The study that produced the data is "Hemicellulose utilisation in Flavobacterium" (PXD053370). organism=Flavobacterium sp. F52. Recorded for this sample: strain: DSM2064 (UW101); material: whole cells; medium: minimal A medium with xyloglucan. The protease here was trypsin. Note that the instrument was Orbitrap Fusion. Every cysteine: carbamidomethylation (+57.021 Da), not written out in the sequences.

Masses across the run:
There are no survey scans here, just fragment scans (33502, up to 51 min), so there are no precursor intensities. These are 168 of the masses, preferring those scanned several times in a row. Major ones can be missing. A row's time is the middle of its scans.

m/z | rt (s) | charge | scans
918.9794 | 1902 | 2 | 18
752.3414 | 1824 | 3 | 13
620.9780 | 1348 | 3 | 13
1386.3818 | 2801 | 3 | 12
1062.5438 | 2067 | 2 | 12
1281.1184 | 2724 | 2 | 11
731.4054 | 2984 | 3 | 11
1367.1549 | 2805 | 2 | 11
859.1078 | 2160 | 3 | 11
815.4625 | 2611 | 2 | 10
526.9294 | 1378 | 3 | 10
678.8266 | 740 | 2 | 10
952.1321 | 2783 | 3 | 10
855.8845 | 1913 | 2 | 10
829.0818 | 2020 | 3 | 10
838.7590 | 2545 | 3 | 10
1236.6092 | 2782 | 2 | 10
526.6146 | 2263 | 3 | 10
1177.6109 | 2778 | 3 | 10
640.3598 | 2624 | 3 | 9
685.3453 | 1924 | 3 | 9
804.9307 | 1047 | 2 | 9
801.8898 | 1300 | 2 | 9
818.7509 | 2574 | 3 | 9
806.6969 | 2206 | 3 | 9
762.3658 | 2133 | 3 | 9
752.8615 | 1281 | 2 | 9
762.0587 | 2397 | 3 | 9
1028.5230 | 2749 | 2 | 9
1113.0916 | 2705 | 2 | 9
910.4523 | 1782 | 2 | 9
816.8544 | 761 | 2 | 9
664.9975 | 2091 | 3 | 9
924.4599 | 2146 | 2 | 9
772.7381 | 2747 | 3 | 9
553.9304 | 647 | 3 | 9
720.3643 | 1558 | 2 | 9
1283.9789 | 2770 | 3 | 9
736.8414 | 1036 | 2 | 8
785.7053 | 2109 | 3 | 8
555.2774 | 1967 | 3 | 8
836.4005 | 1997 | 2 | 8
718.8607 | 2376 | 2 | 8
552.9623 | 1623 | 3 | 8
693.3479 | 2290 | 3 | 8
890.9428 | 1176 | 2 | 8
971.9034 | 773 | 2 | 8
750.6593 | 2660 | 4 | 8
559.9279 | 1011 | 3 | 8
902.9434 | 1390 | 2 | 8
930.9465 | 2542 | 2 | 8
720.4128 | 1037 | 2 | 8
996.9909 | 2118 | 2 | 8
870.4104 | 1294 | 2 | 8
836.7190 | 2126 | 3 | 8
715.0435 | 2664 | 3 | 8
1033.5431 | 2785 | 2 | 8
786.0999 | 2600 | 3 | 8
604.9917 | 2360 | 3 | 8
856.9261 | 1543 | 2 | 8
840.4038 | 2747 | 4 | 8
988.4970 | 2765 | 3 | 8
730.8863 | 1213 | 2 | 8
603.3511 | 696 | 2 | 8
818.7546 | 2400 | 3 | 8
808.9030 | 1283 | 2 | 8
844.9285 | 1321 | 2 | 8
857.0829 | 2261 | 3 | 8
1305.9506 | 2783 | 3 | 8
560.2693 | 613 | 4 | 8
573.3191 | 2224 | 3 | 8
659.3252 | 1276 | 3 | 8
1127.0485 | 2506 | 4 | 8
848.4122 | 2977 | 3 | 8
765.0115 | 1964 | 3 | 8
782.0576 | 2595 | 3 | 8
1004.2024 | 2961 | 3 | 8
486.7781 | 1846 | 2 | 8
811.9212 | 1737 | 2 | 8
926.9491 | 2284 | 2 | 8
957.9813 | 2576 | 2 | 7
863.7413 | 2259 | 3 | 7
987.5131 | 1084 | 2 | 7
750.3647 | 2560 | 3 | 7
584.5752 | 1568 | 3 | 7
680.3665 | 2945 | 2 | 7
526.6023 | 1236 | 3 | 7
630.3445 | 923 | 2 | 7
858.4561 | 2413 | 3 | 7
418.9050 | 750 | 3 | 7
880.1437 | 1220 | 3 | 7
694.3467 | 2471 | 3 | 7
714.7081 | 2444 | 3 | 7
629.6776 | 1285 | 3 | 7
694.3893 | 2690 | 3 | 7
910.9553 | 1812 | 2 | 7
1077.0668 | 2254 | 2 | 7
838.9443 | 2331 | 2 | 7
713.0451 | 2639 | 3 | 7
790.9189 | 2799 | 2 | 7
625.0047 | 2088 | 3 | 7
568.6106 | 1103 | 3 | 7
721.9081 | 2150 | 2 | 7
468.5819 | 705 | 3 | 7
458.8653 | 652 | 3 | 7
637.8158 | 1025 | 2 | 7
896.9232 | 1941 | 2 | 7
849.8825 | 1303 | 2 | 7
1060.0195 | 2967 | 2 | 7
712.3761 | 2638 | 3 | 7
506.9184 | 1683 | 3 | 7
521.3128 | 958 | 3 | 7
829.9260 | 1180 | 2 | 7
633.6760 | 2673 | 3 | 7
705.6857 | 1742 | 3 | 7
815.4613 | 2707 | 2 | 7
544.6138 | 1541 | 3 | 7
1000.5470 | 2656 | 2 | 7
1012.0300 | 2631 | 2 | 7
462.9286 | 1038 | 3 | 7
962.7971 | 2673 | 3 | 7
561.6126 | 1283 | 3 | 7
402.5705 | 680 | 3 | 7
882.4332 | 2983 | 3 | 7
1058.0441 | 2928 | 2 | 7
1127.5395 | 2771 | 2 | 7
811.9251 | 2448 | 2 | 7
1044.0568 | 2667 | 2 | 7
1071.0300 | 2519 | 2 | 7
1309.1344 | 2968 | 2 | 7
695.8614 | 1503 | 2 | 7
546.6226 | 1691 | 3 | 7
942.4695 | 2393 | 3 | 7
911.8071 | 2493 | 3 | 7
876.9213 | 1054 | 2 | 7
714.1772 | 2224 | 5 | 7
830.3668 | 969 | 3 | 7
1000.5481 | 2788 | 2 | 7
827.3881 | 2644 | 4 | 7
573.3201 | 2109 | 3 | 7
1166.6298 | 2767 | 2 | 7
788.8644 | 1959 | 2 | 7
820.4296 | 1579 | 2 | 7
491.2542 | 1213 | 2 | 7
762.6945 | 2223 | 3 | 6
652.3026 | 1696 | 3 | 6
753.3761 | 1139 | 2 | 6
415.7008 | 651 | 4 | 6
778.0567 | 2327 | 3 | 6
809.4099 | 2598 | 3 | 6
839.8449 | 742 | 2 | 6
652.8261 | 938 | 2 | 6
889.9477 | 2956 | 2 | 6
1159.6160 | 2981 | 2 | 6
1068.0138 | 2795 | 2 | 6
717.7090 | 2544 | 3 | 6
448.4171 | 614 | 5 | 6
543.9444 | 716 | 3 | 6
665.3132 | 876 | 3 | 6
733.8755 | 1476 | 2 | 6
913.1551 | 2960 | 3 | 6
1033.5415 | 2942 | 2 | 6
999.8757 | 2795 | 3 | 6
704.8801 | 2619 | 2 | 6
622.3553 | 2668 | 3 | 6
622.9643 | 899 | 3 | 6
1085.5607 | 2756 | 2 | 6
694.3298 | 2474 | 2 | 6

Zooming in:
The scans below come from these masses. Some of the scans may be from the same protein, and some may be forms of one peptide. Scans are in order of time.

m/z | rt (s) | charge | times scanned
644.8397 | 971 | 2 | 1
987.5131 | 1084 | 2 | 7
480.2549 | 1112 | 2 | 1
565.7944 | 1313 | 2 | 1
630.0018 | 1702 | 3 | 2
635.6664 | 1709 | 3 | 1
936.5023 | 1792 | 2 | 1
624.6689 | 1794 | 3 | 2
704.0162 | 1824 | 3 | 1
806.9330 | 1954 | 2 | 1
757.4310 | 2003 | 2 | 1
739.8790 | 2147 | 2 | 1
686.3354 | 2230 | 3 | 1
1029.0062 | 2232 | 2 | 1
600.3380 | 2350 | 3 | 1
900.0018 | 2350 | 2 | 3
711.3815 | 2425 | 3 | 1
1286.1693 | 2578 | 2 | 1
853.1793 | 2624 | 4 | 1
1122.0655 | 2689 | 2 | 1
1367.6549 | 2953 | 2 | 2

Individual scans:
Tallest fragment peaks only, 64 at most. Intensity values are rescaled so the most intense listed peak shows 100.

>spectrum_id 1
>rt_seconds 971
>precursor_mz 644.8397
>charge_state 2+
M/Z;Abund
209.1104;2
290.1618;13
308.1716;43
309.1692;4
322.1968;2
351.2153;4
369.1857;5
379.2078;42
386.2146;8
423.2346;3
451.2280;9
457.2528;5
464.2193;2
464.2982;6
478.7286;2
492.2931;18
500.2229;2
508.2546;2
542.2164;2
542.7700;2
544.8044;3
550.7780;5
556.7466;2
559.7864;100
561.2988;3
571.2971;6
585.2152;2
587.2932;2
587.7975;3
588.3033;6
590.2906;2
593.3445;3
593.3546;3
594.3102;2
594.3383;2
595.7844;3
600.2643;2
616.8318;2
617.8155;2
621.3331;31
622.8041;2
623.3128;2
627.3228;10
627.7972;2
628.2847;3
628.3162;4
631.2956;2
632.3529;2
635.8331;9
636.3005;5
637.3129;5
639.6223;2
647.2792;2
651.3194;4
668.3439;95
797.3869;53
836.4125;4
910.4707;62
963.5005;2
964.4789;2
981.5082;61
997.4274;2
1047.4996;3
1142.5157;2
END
Potential peptides:
1. GIHALEPNAPNR	near certain, 99%
Fragment assignments:
y10++ 559.7864
y6 668.3439
y8 910.4707
y9 981.5082
y7 797.3869
b3 308.1716
b4 379.2078
b6 621.3331
b5 492.2931
b3-H2O 290.1618
int HALE 451.2280
precursor-H2O++ 635.8331
y3 386.2146
y5 571.2971
a5 464.2982
y3-NH3 369.1857
y4 457.2528
y10-H2O++ 550.7780
y6-NH3 651.3194
a4 351.2153
y9-NH3 964.4789
y9-H2O 963.5005

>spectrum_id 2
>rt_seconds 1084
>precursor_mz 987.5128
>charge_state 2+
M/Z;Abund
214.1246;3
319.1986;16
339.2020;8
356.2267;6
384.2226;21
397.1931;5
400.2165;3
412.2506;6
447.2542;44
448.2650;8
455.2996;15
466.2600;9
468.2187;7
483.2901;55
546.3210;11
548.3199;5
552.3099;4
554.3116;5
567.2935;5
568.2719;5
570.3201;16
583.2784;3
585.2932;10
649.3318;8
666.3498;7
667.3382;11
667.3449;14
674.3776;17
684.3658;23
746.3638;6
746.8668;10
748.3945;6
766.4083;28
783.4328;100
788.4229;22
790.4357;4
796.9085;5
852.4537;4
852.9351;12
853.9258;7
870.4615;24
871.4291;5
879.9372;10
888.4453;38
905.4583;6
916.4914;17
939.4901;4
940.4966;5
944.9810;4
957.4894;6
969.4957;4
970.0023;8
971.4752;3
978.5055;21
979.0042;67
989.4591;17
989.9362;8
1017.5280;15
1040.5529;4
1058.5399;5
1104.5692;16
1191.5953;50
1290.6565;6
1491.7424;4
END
Potential peptides:
1. VVANVSNVSSTQNQVQTAK	near certain, 99%
Fragment assignments:
b8 783.4328
precursor-NH3++ 979.0042
b5 483.2901
y11 1191.5953
y4 447.2542
y17++ 888.4453
b8-NH3 766.4083
b9 870.4615
b7 684.3658
y7 788.4229
precursor-H2O++ 978.5055
b4 384.2226
y6 674.3776
y8 916.4914
y10 1104.5692
y3 319.1986
b6 570.3201
y9 1017.5280
y16++ 852.9351
b7-NH3 667.3382
y5 546.3210
y17-NH3++ 879.9372
y14++ iso1 746.8668
b5-NH3 466.2600
b7-H2O 666.3498
a4 356.2267
y14++ 746.3638
y12 1290.6565
b10 957.4894
b11 1058.5399
b10-H2O iso1 940.4966
b6-H2O 552.3099
y14 1491.7424
b10-H2O 939.4901
b11-H2O 1040.5529
b9-H2O 852.4537
int VSNV 400.2165

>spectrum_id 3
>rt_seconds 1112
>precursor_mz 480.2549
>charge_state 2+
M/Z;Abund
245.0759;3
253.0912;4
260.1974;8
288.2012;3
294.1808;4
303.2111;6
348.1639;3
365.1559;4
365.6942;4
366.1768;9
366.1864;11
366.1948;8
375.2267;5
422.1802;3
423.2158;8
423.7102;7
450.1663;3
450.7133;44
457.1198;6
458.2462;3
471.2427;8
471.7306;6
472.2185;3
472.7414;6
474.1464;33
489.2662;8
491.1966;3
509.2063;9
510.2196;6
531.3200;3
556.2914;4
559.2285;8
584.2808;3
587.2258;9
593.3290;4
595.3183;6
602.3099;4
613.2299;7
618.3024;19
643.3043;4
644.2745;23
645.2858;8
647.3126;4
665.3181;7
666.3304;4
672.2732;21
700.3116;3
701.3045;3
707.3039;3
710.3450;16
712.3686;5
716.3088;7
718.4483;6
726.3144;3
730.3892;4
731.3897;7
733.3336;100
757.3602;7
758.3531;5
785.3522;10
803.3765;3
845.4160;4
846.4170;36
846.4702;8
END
Potential peptides:
1. LIDENDIK	near certain, 99%
Fragment assignments:
y6 733.3336
y7 846.4170
int DEND 474.1464
y5 618.3024
y2 260.1974
y4 489.2662
b4 471.2427
y6-NH3 716.3088
y7++ 423.7102
y3 375.2267
b6 700.3116

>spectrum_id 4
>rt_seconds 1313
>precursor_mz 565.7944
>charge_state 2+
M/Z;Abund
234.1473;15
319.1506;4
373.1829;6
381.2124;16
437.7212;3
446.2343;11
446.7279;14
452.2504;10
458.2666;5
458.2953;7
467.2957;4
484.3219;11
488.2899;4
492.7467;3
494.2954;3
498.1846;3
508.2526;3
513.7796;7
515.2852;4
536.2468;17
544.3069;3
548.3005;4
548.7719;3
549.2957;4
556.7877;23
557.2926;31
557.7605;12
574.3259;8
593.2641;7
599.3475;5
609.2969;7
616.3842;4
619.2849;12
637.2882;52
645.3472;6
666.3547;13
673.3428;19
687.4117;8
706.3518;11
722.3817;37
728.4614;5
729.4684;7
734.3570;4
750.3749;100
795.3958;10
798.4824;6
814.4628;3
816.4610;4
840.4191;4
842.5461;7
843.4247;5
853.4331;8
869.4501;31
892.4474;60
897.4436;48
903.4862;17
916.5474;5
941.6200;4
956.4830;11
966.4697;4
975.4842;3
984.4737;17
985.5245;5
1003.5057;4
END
Potential peptides:
1. RSEYTLFSK	near certain, 99%
Fragment assignments:
b6 750.3749
b5 637.2882
b7 897.4436
a6 722.3817
precursor-H2O++ iso1 557.2926
y7-H2O 869.4501
precursor-H2O++ 556.7877
b8 984.4737
b4 536.2468
y3 381.2124
y2 234.1473
b5-H2O 619.2849
y8-H2O 956.4830
a5 609.2969
b3 373.1829
b8-H2O 966.4697
b5++ 319.1506
a4 508.2526
y4 494.2954
b8++ 492.7467

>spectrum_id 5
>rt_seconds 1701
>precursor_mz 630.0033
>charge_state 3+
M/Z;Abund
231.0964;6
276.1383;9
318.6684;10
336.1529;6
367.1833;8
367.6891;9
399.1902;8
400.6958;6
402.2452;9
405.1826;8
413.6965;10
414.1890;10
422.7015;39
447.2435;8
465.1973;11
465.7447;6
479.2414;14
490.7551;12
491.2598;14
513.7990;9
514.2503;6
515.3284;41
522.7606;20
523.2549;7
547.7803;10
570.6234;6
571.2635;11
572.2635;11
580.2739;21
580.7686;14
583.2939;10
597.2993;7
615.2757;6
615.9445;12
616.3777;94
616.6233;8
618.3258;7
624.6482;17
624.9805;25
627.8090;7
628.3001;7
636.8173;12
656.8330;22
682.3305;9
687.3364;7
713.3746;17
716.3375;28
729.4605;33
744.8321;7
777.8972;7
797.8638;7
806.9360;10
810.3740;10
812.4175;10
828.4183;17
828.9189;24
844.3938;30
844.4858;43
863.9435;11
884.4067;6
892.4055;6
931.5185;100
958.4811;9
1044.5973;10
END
Potential peptides:
1. M(ox)KPNTQQLSDLTIQVR	near certain, 99%
From: Transketolase domain protein (NU08_3298, A0A444VWA3, Flavobacterium anhuiense)
Fragment assignments:
y8 931.5185
y5 616.3777
y7 844.4858
y4 515.3284
b7++ 422.7015
y6 729.4605
b7 844.3938
b6 716.3375
b10++ 580.2739
b9++ 522.7606
b8++ 479.2414
b11++ 636.8173
b7-NH3++ 414.1890
y14++ 806.9360
y9 1044.5973
b7-H2O++ 413.6965
y9-H2O++ 513.7990
b2 276.1383
y3 402.2452
b11-NH3++ 628.3001
b11-H2O++ 627.8090
b12++ 687.3364
b9-NH3++ 514.2503

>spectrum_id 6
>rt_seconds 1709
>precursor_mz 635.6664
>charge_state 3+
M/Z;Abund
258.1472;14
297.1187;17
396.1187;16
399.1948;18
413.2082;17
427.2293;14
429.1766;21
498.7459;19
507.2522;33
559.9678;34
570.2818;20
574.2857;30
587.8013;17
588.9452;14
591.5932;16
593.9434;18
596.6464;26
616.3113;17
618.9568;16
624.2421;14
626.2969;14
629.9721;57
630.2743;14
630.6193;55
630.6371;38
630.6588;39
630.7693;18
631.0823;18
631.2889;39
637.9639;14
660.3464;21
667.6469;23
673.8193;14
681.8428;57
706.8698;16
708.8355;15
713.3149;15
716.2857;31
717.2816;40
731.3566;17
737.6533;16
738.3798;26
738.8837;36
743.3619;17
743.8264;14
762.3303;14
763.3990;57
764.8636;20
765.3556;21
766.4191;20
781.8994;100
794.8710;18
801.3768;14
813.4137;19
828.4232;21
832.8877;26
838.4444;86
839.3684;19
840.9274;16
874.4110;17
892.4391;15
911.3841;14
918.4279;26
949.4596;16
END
Potential peptides:
1. TQISLPMRPDHGFLHR	very likely, 90%
Fragment assignments:
y13++ 781.8994
y14++ 838.4444
y11++ 681.8428
y12++ iso1 738.8837
y12++ 738.3798
y6 766.4191
b4-NH3 413.2082

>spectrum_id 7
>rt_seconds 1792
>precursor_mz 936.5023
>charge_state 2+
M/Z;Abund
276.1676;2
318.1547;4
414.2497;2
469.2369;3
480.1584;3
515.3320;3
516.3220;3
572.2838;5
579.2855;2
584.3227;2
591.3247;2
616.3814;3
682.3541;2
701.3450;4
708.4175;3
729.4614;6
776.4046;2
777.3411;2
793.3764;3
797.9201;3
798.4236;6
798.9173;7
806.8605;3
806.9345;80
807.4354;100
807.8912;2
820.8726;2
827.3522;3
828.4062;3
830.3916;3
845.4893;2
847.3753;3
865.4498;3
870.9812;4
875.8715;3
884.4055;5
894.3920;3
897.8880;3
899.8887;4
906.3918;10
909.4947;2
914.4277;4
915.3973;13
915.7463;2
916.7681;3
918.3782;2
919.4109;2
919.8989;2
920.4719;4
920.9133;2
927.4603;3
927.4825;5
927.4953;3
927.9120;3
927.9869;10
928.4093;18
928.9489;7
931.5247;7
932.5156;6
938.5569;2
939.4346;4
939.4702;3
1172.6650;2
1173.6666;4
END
Against scan 5, the neutral mass is about 16.00 Da lighter. The peaks in common include that scan's y4, y5, y6, y8 and y14++. Moved by the same mass: that scan's b7 to 828.4062.
Potential peptides:
1. MKPNTQQLSDLTIQVR	near certain, 99%
From: Transketolase domain protein (NU08_3298, A0A444VWA3, Flavobacterium anhuiense)
Fragment assignments:
y14++ iso1 807.4354
y14++ 806.9345
precursor-NH3++ 927.9869
y8 931.5247
y6 729.4614
y14-NH3++ 798.4236
b5 572.2838
y15++ 870.9812
b7 828.4062
precursor-H2O++ 927.4953
y4 515.3320
y14-H2O++ 797.9201
y5 616.3814
y10 1172.6650
int PNTQQL 682.3541

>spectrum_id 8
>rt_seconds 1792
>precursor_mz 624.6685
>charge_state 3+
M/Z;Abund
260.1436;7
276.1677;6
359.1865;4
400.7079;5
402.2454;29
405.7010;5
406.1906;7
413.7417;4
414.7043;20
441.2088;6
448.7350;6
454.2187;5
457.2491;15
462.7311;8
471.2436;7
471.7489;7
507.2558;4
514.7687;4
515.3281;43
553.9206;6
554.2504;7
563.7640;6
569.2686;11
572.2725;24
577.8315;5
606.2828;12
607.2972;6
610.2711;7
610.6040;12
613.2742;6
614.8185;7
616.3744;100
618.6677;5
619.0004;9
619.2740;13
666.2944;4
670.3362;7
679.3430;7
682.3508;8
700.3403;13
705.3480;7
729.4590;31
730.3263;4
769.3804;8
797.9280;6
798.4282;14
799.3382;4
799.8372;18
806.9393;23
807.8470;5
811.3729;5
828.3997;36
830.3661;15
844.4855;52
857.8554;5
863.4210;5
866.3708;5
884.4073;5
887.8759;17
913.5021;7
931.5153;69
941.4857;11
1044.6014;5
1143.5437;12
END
The same neutral mass as scan 7, in a different charge state and at about the same time. The peaks in common include scan 7's b7, y4, y5, y6, y8 and y14++.
Potential peptides:
1. MKPNTQQLSDLTIQVR	near certain, 99%
From: Transketolase domain protein (NU08_3298, A0A444VWA3, Flavobacterium anhuiense)
Fragment assignments:
y5 616.3744
y8 931.5153
y7 844.4855
y4 515.3281
b7 828.3997
y6 729.4590
y3 402.2454
b10++ 572.2725
y14++ 806.9393
b7++ 414.7043
y14-NH3++ 798.4282
b6 700.3403
b10 1143.5437
b8 941.4857
int PNTQQ 569.2686
precursor-NH3+++ 619.0004
int PNTQQL 682.3508
b8-NH3++ 462.7311
b2 260.1436
b7-NH3++ 406.1906
y8-H2O 913.5021
b12-H2O++ 670.3362
b4 471.2436
b12++ 679.3430
b10-NH3++ 563.7640
int PNTQ 441.2088
y14-H2O++ 797.9280
y9 1044.6014
b7-H2O++ 405.7010
b7-NH3 811.3729
y10-H2O++ 577.8315
precursor-H2O+++ 618.6677
y7-H2O++ 413.7417
b9++ 514.7687

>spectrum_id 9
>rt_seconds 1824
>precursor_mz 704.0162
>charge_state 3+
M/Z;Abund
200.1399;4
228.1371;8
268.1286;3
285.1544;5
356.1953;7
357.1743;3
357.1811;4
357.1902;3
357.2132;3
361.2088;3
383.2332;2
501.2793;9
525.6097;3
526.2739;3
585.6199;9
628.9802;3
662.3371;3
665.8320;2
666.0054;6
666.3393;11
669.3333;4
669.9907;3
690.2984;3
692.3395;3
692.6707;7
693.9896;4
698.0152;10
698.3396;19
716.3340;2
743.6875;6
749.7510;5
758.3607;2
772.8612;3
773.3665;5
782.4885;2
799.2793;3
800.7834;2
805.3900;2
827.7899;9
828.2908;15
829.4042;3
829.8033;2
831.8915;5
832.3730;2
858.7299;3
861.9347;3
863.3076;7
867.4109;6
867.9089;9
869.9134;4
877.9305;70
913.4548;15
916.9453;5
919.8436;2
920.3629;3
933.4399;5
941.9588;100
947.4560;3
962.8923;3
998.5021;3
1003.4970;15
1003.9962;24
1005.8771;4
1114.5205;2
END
Potential peptides:
1. NLGAPINSNKDDFTYVVDK	very likely, 90%
Fragment assignments:
y17++ 941.9588
y15++ 877.9305
precursor-NH3+++ 698.3396
y16++ 913.4548
y18+++ iso1 666.3393
precursor-H2O+++ 698.0152
b2 228.1371
b4 356.1953
y18+++ 666.0054
y17-NH3++ 933.4399
b3 285.1544
y13++ iso1 773.3665
a2 200.1399
b3-NH3 268.1286
y13++ 772.8612
y18++ 998.5021
y14++ 829.4042
y3 361.2088

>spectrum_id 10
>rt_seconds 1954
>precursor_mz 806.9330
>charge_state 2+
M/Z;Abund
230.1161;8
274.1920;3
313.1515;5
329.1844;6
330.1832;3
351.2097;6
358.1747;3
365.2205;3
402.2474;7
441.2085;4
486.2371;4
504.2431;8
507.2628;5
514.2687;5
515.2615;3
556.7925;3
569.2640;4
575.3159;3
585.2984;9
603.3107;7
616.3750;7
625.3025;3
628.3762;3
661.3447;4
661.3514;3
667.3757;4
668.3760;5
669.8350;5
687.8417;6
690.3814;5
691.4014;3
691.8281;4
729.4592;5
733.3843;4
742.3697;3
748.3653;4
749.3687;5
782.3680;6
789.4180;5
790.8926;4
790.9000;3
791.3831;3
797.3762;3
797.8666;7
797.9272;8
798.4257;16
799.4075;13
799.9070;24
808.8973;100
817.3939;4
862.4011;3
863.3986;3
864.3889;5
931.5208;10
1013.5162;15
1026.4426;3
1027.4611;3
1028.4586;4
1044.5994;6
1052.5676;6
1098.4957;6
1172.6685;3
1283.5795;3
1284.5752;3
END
Relative to scan 8, this peptide measures about 259.13 Da lighter. The peaks in common include scan 8's y3, y5, y6, y8 and y9. Moved by the same mass: scan 8's b6 to 441.2085 (b4 here), b7 to 569.2640 (b5 here).
Potential peptides:
1. PNTQQLSDLTIQVR	near certain, 99%
From: Transketolase domain protein (NU08_3298, A0A444VWA3, Flavobacterium anhuiense)
Fragment assignments:
precursor-NH3++ 798.4257
y8 931.5208
precursor-H2O++ 797.9272
y3 402.2474
y5 616.3750
y9 1044.5994
b3 313.1515
y6 729.4592
b4 441.2085
b5 569.2640
y10 1172.6685
y2 274.1920

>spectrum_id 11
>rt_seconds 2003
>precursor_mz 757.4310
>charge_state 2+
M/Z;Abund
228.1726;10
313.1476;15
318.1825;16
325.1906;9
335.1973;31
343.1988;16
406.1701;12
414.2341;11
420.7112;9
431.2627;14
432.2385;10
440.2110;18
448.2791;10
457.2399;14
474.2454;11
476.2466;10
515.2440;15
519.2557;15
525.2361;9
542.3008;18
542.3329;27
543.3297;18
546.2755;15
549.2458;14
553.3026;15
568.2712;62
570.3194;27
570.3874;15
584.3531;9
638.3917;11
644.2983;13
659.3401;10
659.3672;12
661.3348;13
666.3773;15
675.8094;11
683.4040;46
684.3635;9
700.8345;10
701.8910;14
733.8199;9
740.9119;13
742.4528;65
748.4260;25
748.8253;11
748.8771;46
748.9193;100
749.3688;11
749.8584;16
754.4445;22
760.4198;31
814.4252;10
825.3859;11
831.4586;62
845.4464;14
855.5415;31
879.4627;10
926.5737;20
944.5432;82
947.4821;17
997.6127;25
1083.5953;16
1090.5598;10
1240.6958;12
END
Potential peptides:
1. KVDNIIATIDLNGK	near certain, 99%
From: Transketolase domain protein (NU08_3298, A0A444VWA3, Flavobacterium anhuiense)
Fragment assignments:
precursor-NH3++ 748.9193
y9 944.5432
y8 831.4586
b6 683.4040
y7 760.4198
a5 542.3329
b5 570.3194
precursor-H2O++ 748.4260
b7 754.4445
b4-NH3 440.2110
b10++ 542.3008
y3 318.1825
b3 343.1988
b10 1083.5953
b6-NH3 666.3773
b5-NH3 553.3026
y4 431.2627
b4 457.2399
y6 659.3672
y4-NH3 414.2341
y8-NH3 814.4252
b2 228.1726
b3-H2O 325.1906

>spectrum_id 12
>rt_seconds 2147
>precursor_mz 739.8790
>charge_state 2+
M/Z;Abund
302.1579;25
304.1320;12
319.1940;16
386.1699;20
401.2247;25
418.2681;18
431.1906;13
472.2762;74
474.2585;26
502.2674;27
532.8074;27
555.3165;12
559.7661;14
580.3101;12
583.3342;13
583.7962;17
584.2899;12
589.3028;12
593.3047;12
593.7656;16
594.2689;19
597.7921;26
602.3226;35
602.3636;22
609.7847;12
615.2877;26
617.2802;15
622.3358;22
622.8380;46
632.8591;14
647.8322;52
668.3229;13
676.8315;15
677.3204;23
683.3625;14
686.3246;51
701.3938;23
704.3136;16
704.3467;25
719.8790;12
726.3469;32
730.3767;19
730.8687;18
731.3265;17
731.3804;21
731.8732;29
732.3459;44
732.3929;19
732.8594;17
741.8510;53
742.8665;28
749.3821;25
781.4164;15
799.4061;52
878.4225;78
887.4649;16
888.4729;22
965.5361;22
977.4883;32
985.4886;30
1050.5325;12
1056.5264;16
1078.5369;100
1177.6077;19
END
Potential peptides:
1. GLMVTVENYPDLK	near certain, 99%
Fragment assignments:
y9 1078.5369
y7 878.4225
y4 472.2762
y6-NH3 732.3459
y8 977.4883
b5 502.2674
y6 749.3821
b4 401.2247
b3 302.1579
y10 1177.6077
b7 730.3767
precursor-H2O++ 730.8687
b6-H2O 583.3342
y10-H2O++ 580.3101
y10++ 589.3028
Likely interfering peptide: GKPFYWVVAADAR [z=2] - b5 593.3047, y6 602.3226, y7 701.3938, y8 887.4649, y9 1050.5325

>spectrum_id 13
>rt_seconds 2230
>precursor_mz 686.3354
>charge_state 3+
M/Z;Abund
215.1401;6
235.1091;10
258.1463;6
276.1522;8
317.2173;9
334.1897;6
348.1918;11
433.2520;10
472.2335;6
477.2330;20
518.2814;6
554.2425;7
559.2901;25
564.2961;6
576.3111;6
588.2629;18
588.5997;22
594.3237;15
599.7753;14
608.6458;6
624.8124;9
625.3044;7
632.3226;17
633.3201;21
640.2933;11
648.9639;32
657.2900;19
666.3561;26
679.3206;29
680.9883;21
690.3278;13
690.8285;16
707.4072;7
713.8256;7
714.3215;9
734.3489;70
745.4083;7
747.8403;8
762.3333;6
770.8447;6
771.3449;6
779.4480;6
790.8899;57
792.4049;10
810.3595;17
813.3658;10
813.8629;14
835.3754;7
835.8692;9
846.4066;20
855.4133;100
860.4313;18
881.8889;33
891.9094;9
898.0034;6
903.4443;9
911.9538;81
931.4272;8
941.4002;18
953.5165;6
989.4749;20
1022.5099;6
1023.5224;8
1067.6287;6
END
Potential peptides:
1. SFIEISDDKEDAINYLGK	near certain, 99%
Fragment assignments:
y15++ 855.4133
y16++ 911.9538
y13++ 734.3489
y14++ 790.8899
y11++ 633.3201
b4 477.2330
y15-H2O++ 846.4066
y12++ 690.8285
y5 594.3237
b3 348.1918
b2 235.1091
y11-NH3++ 624.8124
y3 317.2173
y16-NH3++ 903.4443
y9 iso1 1023.5224
y6 707.4072
int KE 258.1463
y9 1022.5099

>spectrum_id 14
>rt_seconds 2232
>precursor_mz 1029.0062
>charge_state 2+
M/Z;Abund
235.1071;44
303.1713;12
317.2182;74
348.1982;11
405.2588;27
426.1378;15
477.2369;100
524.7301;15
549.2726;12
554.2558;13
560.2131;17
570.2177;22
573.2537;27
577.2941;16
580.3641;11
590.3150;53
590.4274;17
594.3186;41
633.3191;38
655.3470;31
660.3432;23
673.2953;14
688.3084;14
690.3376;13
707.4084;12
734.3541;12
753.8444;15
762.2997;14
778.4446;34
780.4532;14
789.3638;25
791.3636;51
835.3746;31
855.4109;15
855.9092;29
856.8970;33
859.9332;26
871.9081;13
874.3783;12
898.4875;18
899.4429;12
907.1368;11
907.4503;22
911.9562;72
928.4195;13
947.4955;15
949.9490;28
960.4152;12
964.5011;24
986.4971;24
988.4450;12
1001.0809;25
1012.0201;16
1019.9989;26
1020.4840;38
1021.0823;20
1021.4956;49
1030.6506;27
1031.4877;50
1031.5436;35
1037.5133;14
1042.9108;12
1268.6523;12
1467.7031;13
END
Same neutral mass as scan 13, in a different charge state and at about the same time. The peaks in common include scan 13's b4, y3, y5, y6, y11++, y13++, y15++ and y16++.
Potential peptides:
1. SFIEISDDKEDAINYLGK	near certain, 99%
Fragment assignments:
b4 477.2369
y3 317.2182
y16++ 911.9562
b5 590.3150
b2 235.1071
y5 594.3186
y11++ 633.3191
precursor-NH3++ 1020.4840
y7 778.4446
y15++ iso1 855.9092
precursor-H2O++ 1019.9989
b14++ 789.3638
y5-NH3 577.2941
y15++ 855.4109
y13 1467.7031
y6 707.4084
y13++ 734.3541
b3 348.1982

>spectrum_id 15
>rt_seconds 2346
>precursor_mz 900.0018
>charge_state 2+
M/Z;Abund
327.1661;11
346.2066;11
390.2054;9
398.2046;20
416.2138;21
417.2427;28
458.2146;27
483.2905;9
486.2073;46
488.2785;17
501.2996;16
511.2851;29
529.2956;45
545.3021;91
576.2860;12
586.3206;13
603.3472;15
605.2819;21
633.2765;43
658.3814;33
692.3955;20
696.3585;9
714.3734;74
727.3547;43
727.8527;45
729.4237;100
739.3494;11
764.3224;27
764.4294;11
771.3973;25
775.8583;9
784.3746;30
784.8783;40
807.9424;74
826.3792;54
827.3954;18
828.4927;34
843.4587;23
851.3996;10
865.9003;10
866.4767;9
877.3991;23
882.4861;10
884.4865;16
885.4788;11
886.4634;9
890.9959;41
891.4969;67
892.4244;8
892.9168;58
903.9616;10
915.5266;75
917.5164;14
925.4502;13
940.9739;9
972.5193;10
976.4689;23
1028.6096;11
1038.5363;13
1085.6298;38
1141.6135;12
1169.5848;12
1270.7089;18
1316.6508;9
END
Potential peptides:
1. IASGSLGQGLSVALGAAQAK	near certain, 99%
From: Transketolase domain protein (NU08_3298, A0A444VWA3, Flavobacterium anhuiense)
Fragment assignments:
y8 729.4237
y6 545.3021
y10 915.5266
y18++ 807.9424
b8 714.3734
precursor-NH3++ 891.4969
b6 529.2956
precursor-H2O++ 890.9959
y12 1085.6298
y9 828.4927
y7 658.3814
b6-H2O 511.2851
y4 417.2427
b9 771.3973
y19++ 843.4587
b5 416.2138
b5-H2O 398.2046
y15++ 692.3955
y14 1270.7089
y5 488.2785
a6 501.2996
b10 884.4865
b7 586.3206
b13 1141.6135
y11 1028.6096
y3 346.2066
y17++ 764.4294
b8-H2O 696.3585
b10-H2O 866.4767

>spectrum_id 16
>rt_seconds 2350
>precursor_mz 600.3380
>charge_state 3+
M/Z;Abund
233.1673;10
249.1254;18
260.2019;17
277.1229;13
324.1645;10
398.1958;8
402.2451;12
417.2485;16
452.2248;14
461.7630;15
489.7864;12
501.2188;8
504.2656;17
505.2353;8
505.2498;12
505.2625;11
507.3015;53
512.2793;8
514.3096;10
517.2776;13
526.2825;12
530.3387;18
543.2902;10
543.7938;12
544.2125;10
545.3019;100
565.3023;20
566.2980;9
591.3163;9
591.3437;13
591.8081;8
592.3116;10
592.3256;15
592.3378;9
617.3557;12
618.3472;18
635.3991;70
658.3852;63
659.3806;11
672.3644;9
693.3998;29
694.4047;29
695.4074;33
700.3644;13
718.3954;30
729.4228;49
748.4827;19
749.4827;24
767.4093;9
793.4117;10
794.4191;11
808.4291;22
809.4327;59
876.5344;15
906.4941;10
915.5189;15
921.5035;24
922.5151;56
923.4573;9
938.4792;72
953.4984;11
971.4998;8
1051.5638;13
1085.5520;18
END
The same neutral mass as scan 15, at another charge and at about the same time. Recurring here: scan 15's y4, y6, y7, y8 and y10.
Potential peptides:
1. IASGSLGQGLSVALGAAQAK	very likely, 90%
From: Transketolase domain protein (NU08_3298, A0A444VWA3, Flavobacterium anhuiense)
Fragment assignments:
y6 545.3019
y7 658.3852
y8 729.4228
y4 417.2485
y10 915.5189
b11-H2O 953.4984
b5-H2O 398.1958
b11 971.4998
Likely interfering peptide: LFGYTIEDLK [z=2] - y4 504.2656, y6 718.3954, y8 938.4792, y9 1085.5520

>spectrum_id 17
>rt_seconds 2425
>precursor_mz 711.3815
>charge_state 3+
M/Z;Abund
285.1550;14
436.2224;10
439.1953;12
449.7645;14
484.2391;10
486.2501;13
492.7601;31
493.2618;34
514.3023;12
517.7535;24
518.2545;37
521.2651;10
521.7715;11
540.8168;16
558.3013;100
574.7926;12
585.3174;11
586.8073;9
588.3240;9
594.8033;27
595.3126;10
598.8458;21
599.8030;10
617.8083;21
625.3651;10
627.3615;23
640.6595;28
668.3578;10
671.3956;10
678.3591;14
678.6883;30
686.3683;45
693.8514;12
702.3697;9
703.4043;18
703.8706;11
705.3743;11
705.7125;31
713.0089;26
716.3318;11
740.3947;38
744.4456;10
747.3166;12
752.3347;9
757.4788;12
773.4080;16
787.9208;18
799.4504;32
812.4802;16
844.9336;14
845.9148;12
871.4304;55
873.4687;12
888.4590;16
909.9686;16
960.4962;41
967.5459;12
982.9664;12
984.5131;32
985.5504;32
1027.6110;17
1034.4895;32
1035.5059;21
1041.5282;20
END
Potential peptides:
1. VITKDEIVSLYMDHVLEK	near certain, 99%
Fragment assignments:
y7 871.4304
b6 686.3683
y16++ 960.4962
y6 740.3947
y8 1034.4895
b17-H2O++ 984.5131
b9 985.5504
b7 799.4504
precursor-NH3+++ 705.7125
y17+++ iso1 678.6883
y16+++ 640.6595
y8++ 517.7535
y10++ 617.8083
b10-H2O++ 540.8168
y15++ 909.9686
y17+++ 678.3591
b8++ 449.7645
y14++ 845.9148
b9-H2O 967.5459
precursor-H2O+++ 705.3743
y7++ 436.2224
b6-H2O 668.3578
y5 625.3651

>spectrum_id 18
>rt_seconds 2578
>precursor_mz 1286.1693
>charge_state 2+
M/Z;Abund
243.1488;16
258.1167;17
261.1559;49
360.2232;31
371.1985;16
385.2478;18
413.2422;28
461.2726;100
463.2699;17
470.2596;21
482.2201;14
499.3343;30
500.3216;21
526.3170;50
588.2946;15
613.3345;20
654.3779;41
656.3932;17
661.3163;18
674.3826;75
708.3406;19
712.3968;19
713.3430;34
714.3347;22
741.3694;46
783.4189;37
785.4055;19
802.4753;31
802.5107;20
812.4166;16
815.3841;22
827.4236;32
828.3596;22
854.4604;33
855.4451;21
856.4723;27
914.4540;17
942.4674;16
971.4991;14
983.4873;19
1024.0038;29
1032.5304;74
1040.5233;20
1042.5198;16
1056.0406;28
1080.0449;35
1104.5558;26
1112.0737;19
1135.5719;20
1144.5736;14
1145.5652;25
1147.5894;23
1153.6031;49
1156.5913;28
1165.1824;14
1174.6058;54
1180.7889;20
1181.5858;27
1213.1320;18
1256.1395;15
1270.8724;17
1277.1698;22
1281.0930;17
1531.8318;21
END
Potential peptides:
1. VIAELQEAADLMLAADDKNVTVNK	near certain, 99%
Fragment assignments:
y4 461.2726
y6 674.3826
y9 1032.5304
y11 1174.6058
b5 526.3170
y2 261.1559
b11 1153.6031
b6 654.3779
b7 783.4189
y20++ 1080.0449
b8 854.4604
y3 360.2232
y7 802.4753
b4 413.2422
b20++ 1056.0406
y11-H2O 1156.5913
b22-NH3++ 1147.5894
precursor-H2O++ 1277.1698
y14 1531.8318
b10 1040.5233
y21-H2O++ 1135.5719
b23++ 1213.1320
y21++ 1144.5736

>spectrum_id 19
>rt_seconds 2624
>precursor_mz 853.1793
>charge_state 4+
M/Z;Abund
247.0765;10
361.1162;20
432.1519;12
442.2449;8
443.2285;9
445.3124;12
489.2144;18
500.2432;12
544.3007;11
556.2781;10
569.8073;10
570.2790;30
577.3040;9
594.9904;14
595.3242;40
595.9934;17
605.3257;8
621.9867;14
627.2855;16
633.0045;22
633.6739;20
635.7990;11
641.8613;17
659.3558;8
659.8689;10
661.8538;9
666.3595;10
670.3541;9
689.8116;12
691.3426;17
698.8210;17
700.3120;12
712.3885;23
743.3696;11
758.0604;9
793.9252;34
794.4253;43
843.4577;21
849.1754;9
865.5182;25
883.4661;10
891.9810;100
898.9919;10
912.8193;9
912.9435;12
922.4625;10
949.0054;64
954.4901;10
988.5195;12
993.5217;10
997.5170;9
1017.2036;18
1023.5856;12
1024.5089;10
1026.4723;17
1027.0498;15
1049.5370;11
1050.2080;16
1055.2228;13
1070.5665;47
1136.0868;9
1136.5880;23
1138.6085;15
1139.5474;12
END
Potential peptides:
1. DMNAGSVHTLIMSGVNPVYTLADSASFVSGLKK	near certain, 99%
Fragment assignments:
y17++ 891.9810
y18++ 949.0054
y21++ 1070.5665
y15++ iso1 794.4253
y15++ 793.9252
b11++ 570.2790
y8 865.5182
y14++ 712.3885
y22++ iso1 1136.5880
y18+++ 633.0045
y16++ 843.4577
b3 361.1162
y30+++ 1017.2036
b10 1026.4723
b14-H2O++ 698.8210
b12-NH3++ 627.2855
y11 1138.6085
y20++ 1027.0498
y17+++ 594.9904
y31+++ 1055.2228
b4 432.1519
y10 1023.5856
y4 445.3124
b11 1139.5474
b12++ 635.7990
y17-NH3++ 883.4661
y29+++ 993.5217
y11++ 569.8073
b2 247.0765
y22++ 1136.0868
y12++ 605.3257

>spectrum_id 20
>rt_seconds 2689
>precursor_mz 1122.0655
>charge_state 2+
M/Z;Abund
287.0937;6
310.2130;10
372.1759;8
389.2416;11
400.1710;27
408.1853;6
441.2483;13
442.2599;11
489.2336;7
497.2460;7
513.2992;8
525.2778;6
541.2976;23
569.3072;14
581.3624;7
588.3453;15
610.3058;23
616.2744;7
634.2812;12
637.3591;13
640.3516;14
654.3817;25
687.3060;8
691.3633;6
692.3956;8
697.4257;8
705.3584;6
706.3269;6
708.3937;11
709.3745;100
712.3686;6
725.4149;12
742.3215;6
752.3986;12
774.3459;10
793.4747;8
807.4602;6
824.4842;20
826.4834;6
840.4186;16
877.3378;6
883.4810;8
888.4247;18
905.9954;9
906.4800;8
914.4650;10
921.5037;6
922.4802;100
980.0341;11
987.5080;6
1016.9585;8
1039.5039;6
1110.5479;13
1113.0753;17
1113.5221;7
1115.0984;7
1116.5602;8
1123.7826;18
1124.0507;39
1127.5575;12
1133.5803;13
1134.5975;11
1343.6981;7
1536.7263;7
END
Potential peptides:
1. QLADLLAVYESSYNLTDSLK	very likely, 90%
Fragment assignments:
b6 654.3817
b5 541.2976
b8 824.4842
precursor-H2O++ 1113.0753
b6-NH3 637.3591
b7 725.4149
y10 1127.5575
b7-NH3 708.3937
a5 513.2992
a7 697.4257
b8-NH3 807.4602

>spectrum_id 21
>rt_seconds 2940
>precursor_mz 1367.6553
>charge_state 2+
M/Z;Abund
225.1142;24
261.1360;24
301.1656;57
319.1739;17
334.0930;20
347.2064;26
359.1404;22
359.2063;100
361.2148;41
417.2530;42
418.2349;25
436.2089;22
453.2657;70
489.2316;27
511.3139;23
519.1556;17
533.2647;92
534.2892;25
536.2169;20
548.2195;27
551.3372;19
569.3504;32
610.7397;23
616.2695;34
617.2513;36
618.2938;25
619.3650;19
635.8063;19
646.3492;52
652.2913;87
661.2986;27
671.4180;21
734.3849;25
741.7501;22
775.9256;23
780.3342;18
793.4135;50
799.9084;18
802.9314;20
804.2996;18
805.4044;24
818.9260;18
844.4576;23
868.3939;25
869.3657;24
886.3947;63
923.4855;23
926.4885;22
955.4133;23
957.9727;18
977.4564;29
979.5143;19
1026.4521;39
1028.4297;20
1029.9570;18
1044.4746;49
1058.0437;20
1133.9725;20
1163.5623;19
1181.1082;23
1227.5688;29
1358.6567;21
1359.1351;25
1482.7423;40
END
Potential peptides: no reliable match
Seems to contain ions of: TSVNSYYASASLGFLDTYFIDATAR [z=2] - y3 347.2064, b5 489.2316, y5 533.2647, y6 646.3492, b6 652.2913, b8 886.3947

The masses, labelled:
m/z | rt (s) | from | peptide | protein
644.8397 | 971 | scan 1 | GIHALEPNAPNR | -
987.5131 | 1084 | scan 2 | VVANVSNVSSTQNQVQTAK | -
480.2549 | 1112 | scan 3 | LIDENDIK | -
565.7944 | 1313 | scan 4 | RSEYTLFSK | -
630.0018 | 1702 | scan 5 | M(ox)KPNTQQLSDLTIQVR | Transketolase domain protein (A0A444VWA3)
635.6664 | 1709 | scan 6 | TQISLPMRPDHGFLHR | -
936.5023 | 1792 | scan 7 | MKPNTQQLSDLTIQVR | Transketolase domain protein (A0A444VWA3)
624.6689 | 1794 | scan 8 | MKPNTQQLSDLTIQVR | Transketolase domain protein (A0A444VWA3)
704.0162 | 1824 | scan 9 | NLGAPINSNKDDFTYVVDK | -
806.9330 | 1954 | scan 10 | PNTQQLSDLTIQVR | Transketolase domain protein (A0A444VWA3)
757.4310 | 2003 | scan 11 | KVDNIIATIDLNGK | Transketolase domain protein (A0A444VWA3)
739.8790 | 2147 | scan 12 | GLMVTVENYPDLK | -
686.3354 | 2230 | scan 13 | SFIEISDDKEDAINYLGK | -
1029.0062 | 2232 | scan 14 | SFIEISDDKEDAINYLGK | -
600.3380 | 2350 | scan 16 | IASGSLGQGLSVALGAAQAK | Transketolase domain protein (A0A444VWA3)
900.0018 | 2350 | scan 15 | IASGSLGQGLSVALGAAQAK | Transketolase domain protein (A0A444VWA3)
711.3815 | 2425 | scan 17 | VITKDEIVSLYMDHVLEK | -
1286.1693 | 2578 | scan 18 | VIAELQEAADLMLAADDKNVTVNK | -
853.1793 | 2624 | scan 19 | DMNAGSVHTLIMSGVNPVYTLADSASFVSGLKK | -
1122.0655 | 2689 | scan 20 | QLADLLAVYESSYNLTDSLK | -
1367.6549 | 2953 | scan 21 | unknown | -

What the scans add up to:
- Scans 5, 7, 8, 10, 11, 15 and 16: 4 peptides of Transketolase domain protein (NU08_3298, A0A444VWA3, Flavobacterium anhuiense). These scans cover residues 1-16, 116-135 and 169-182 of its 283 residues.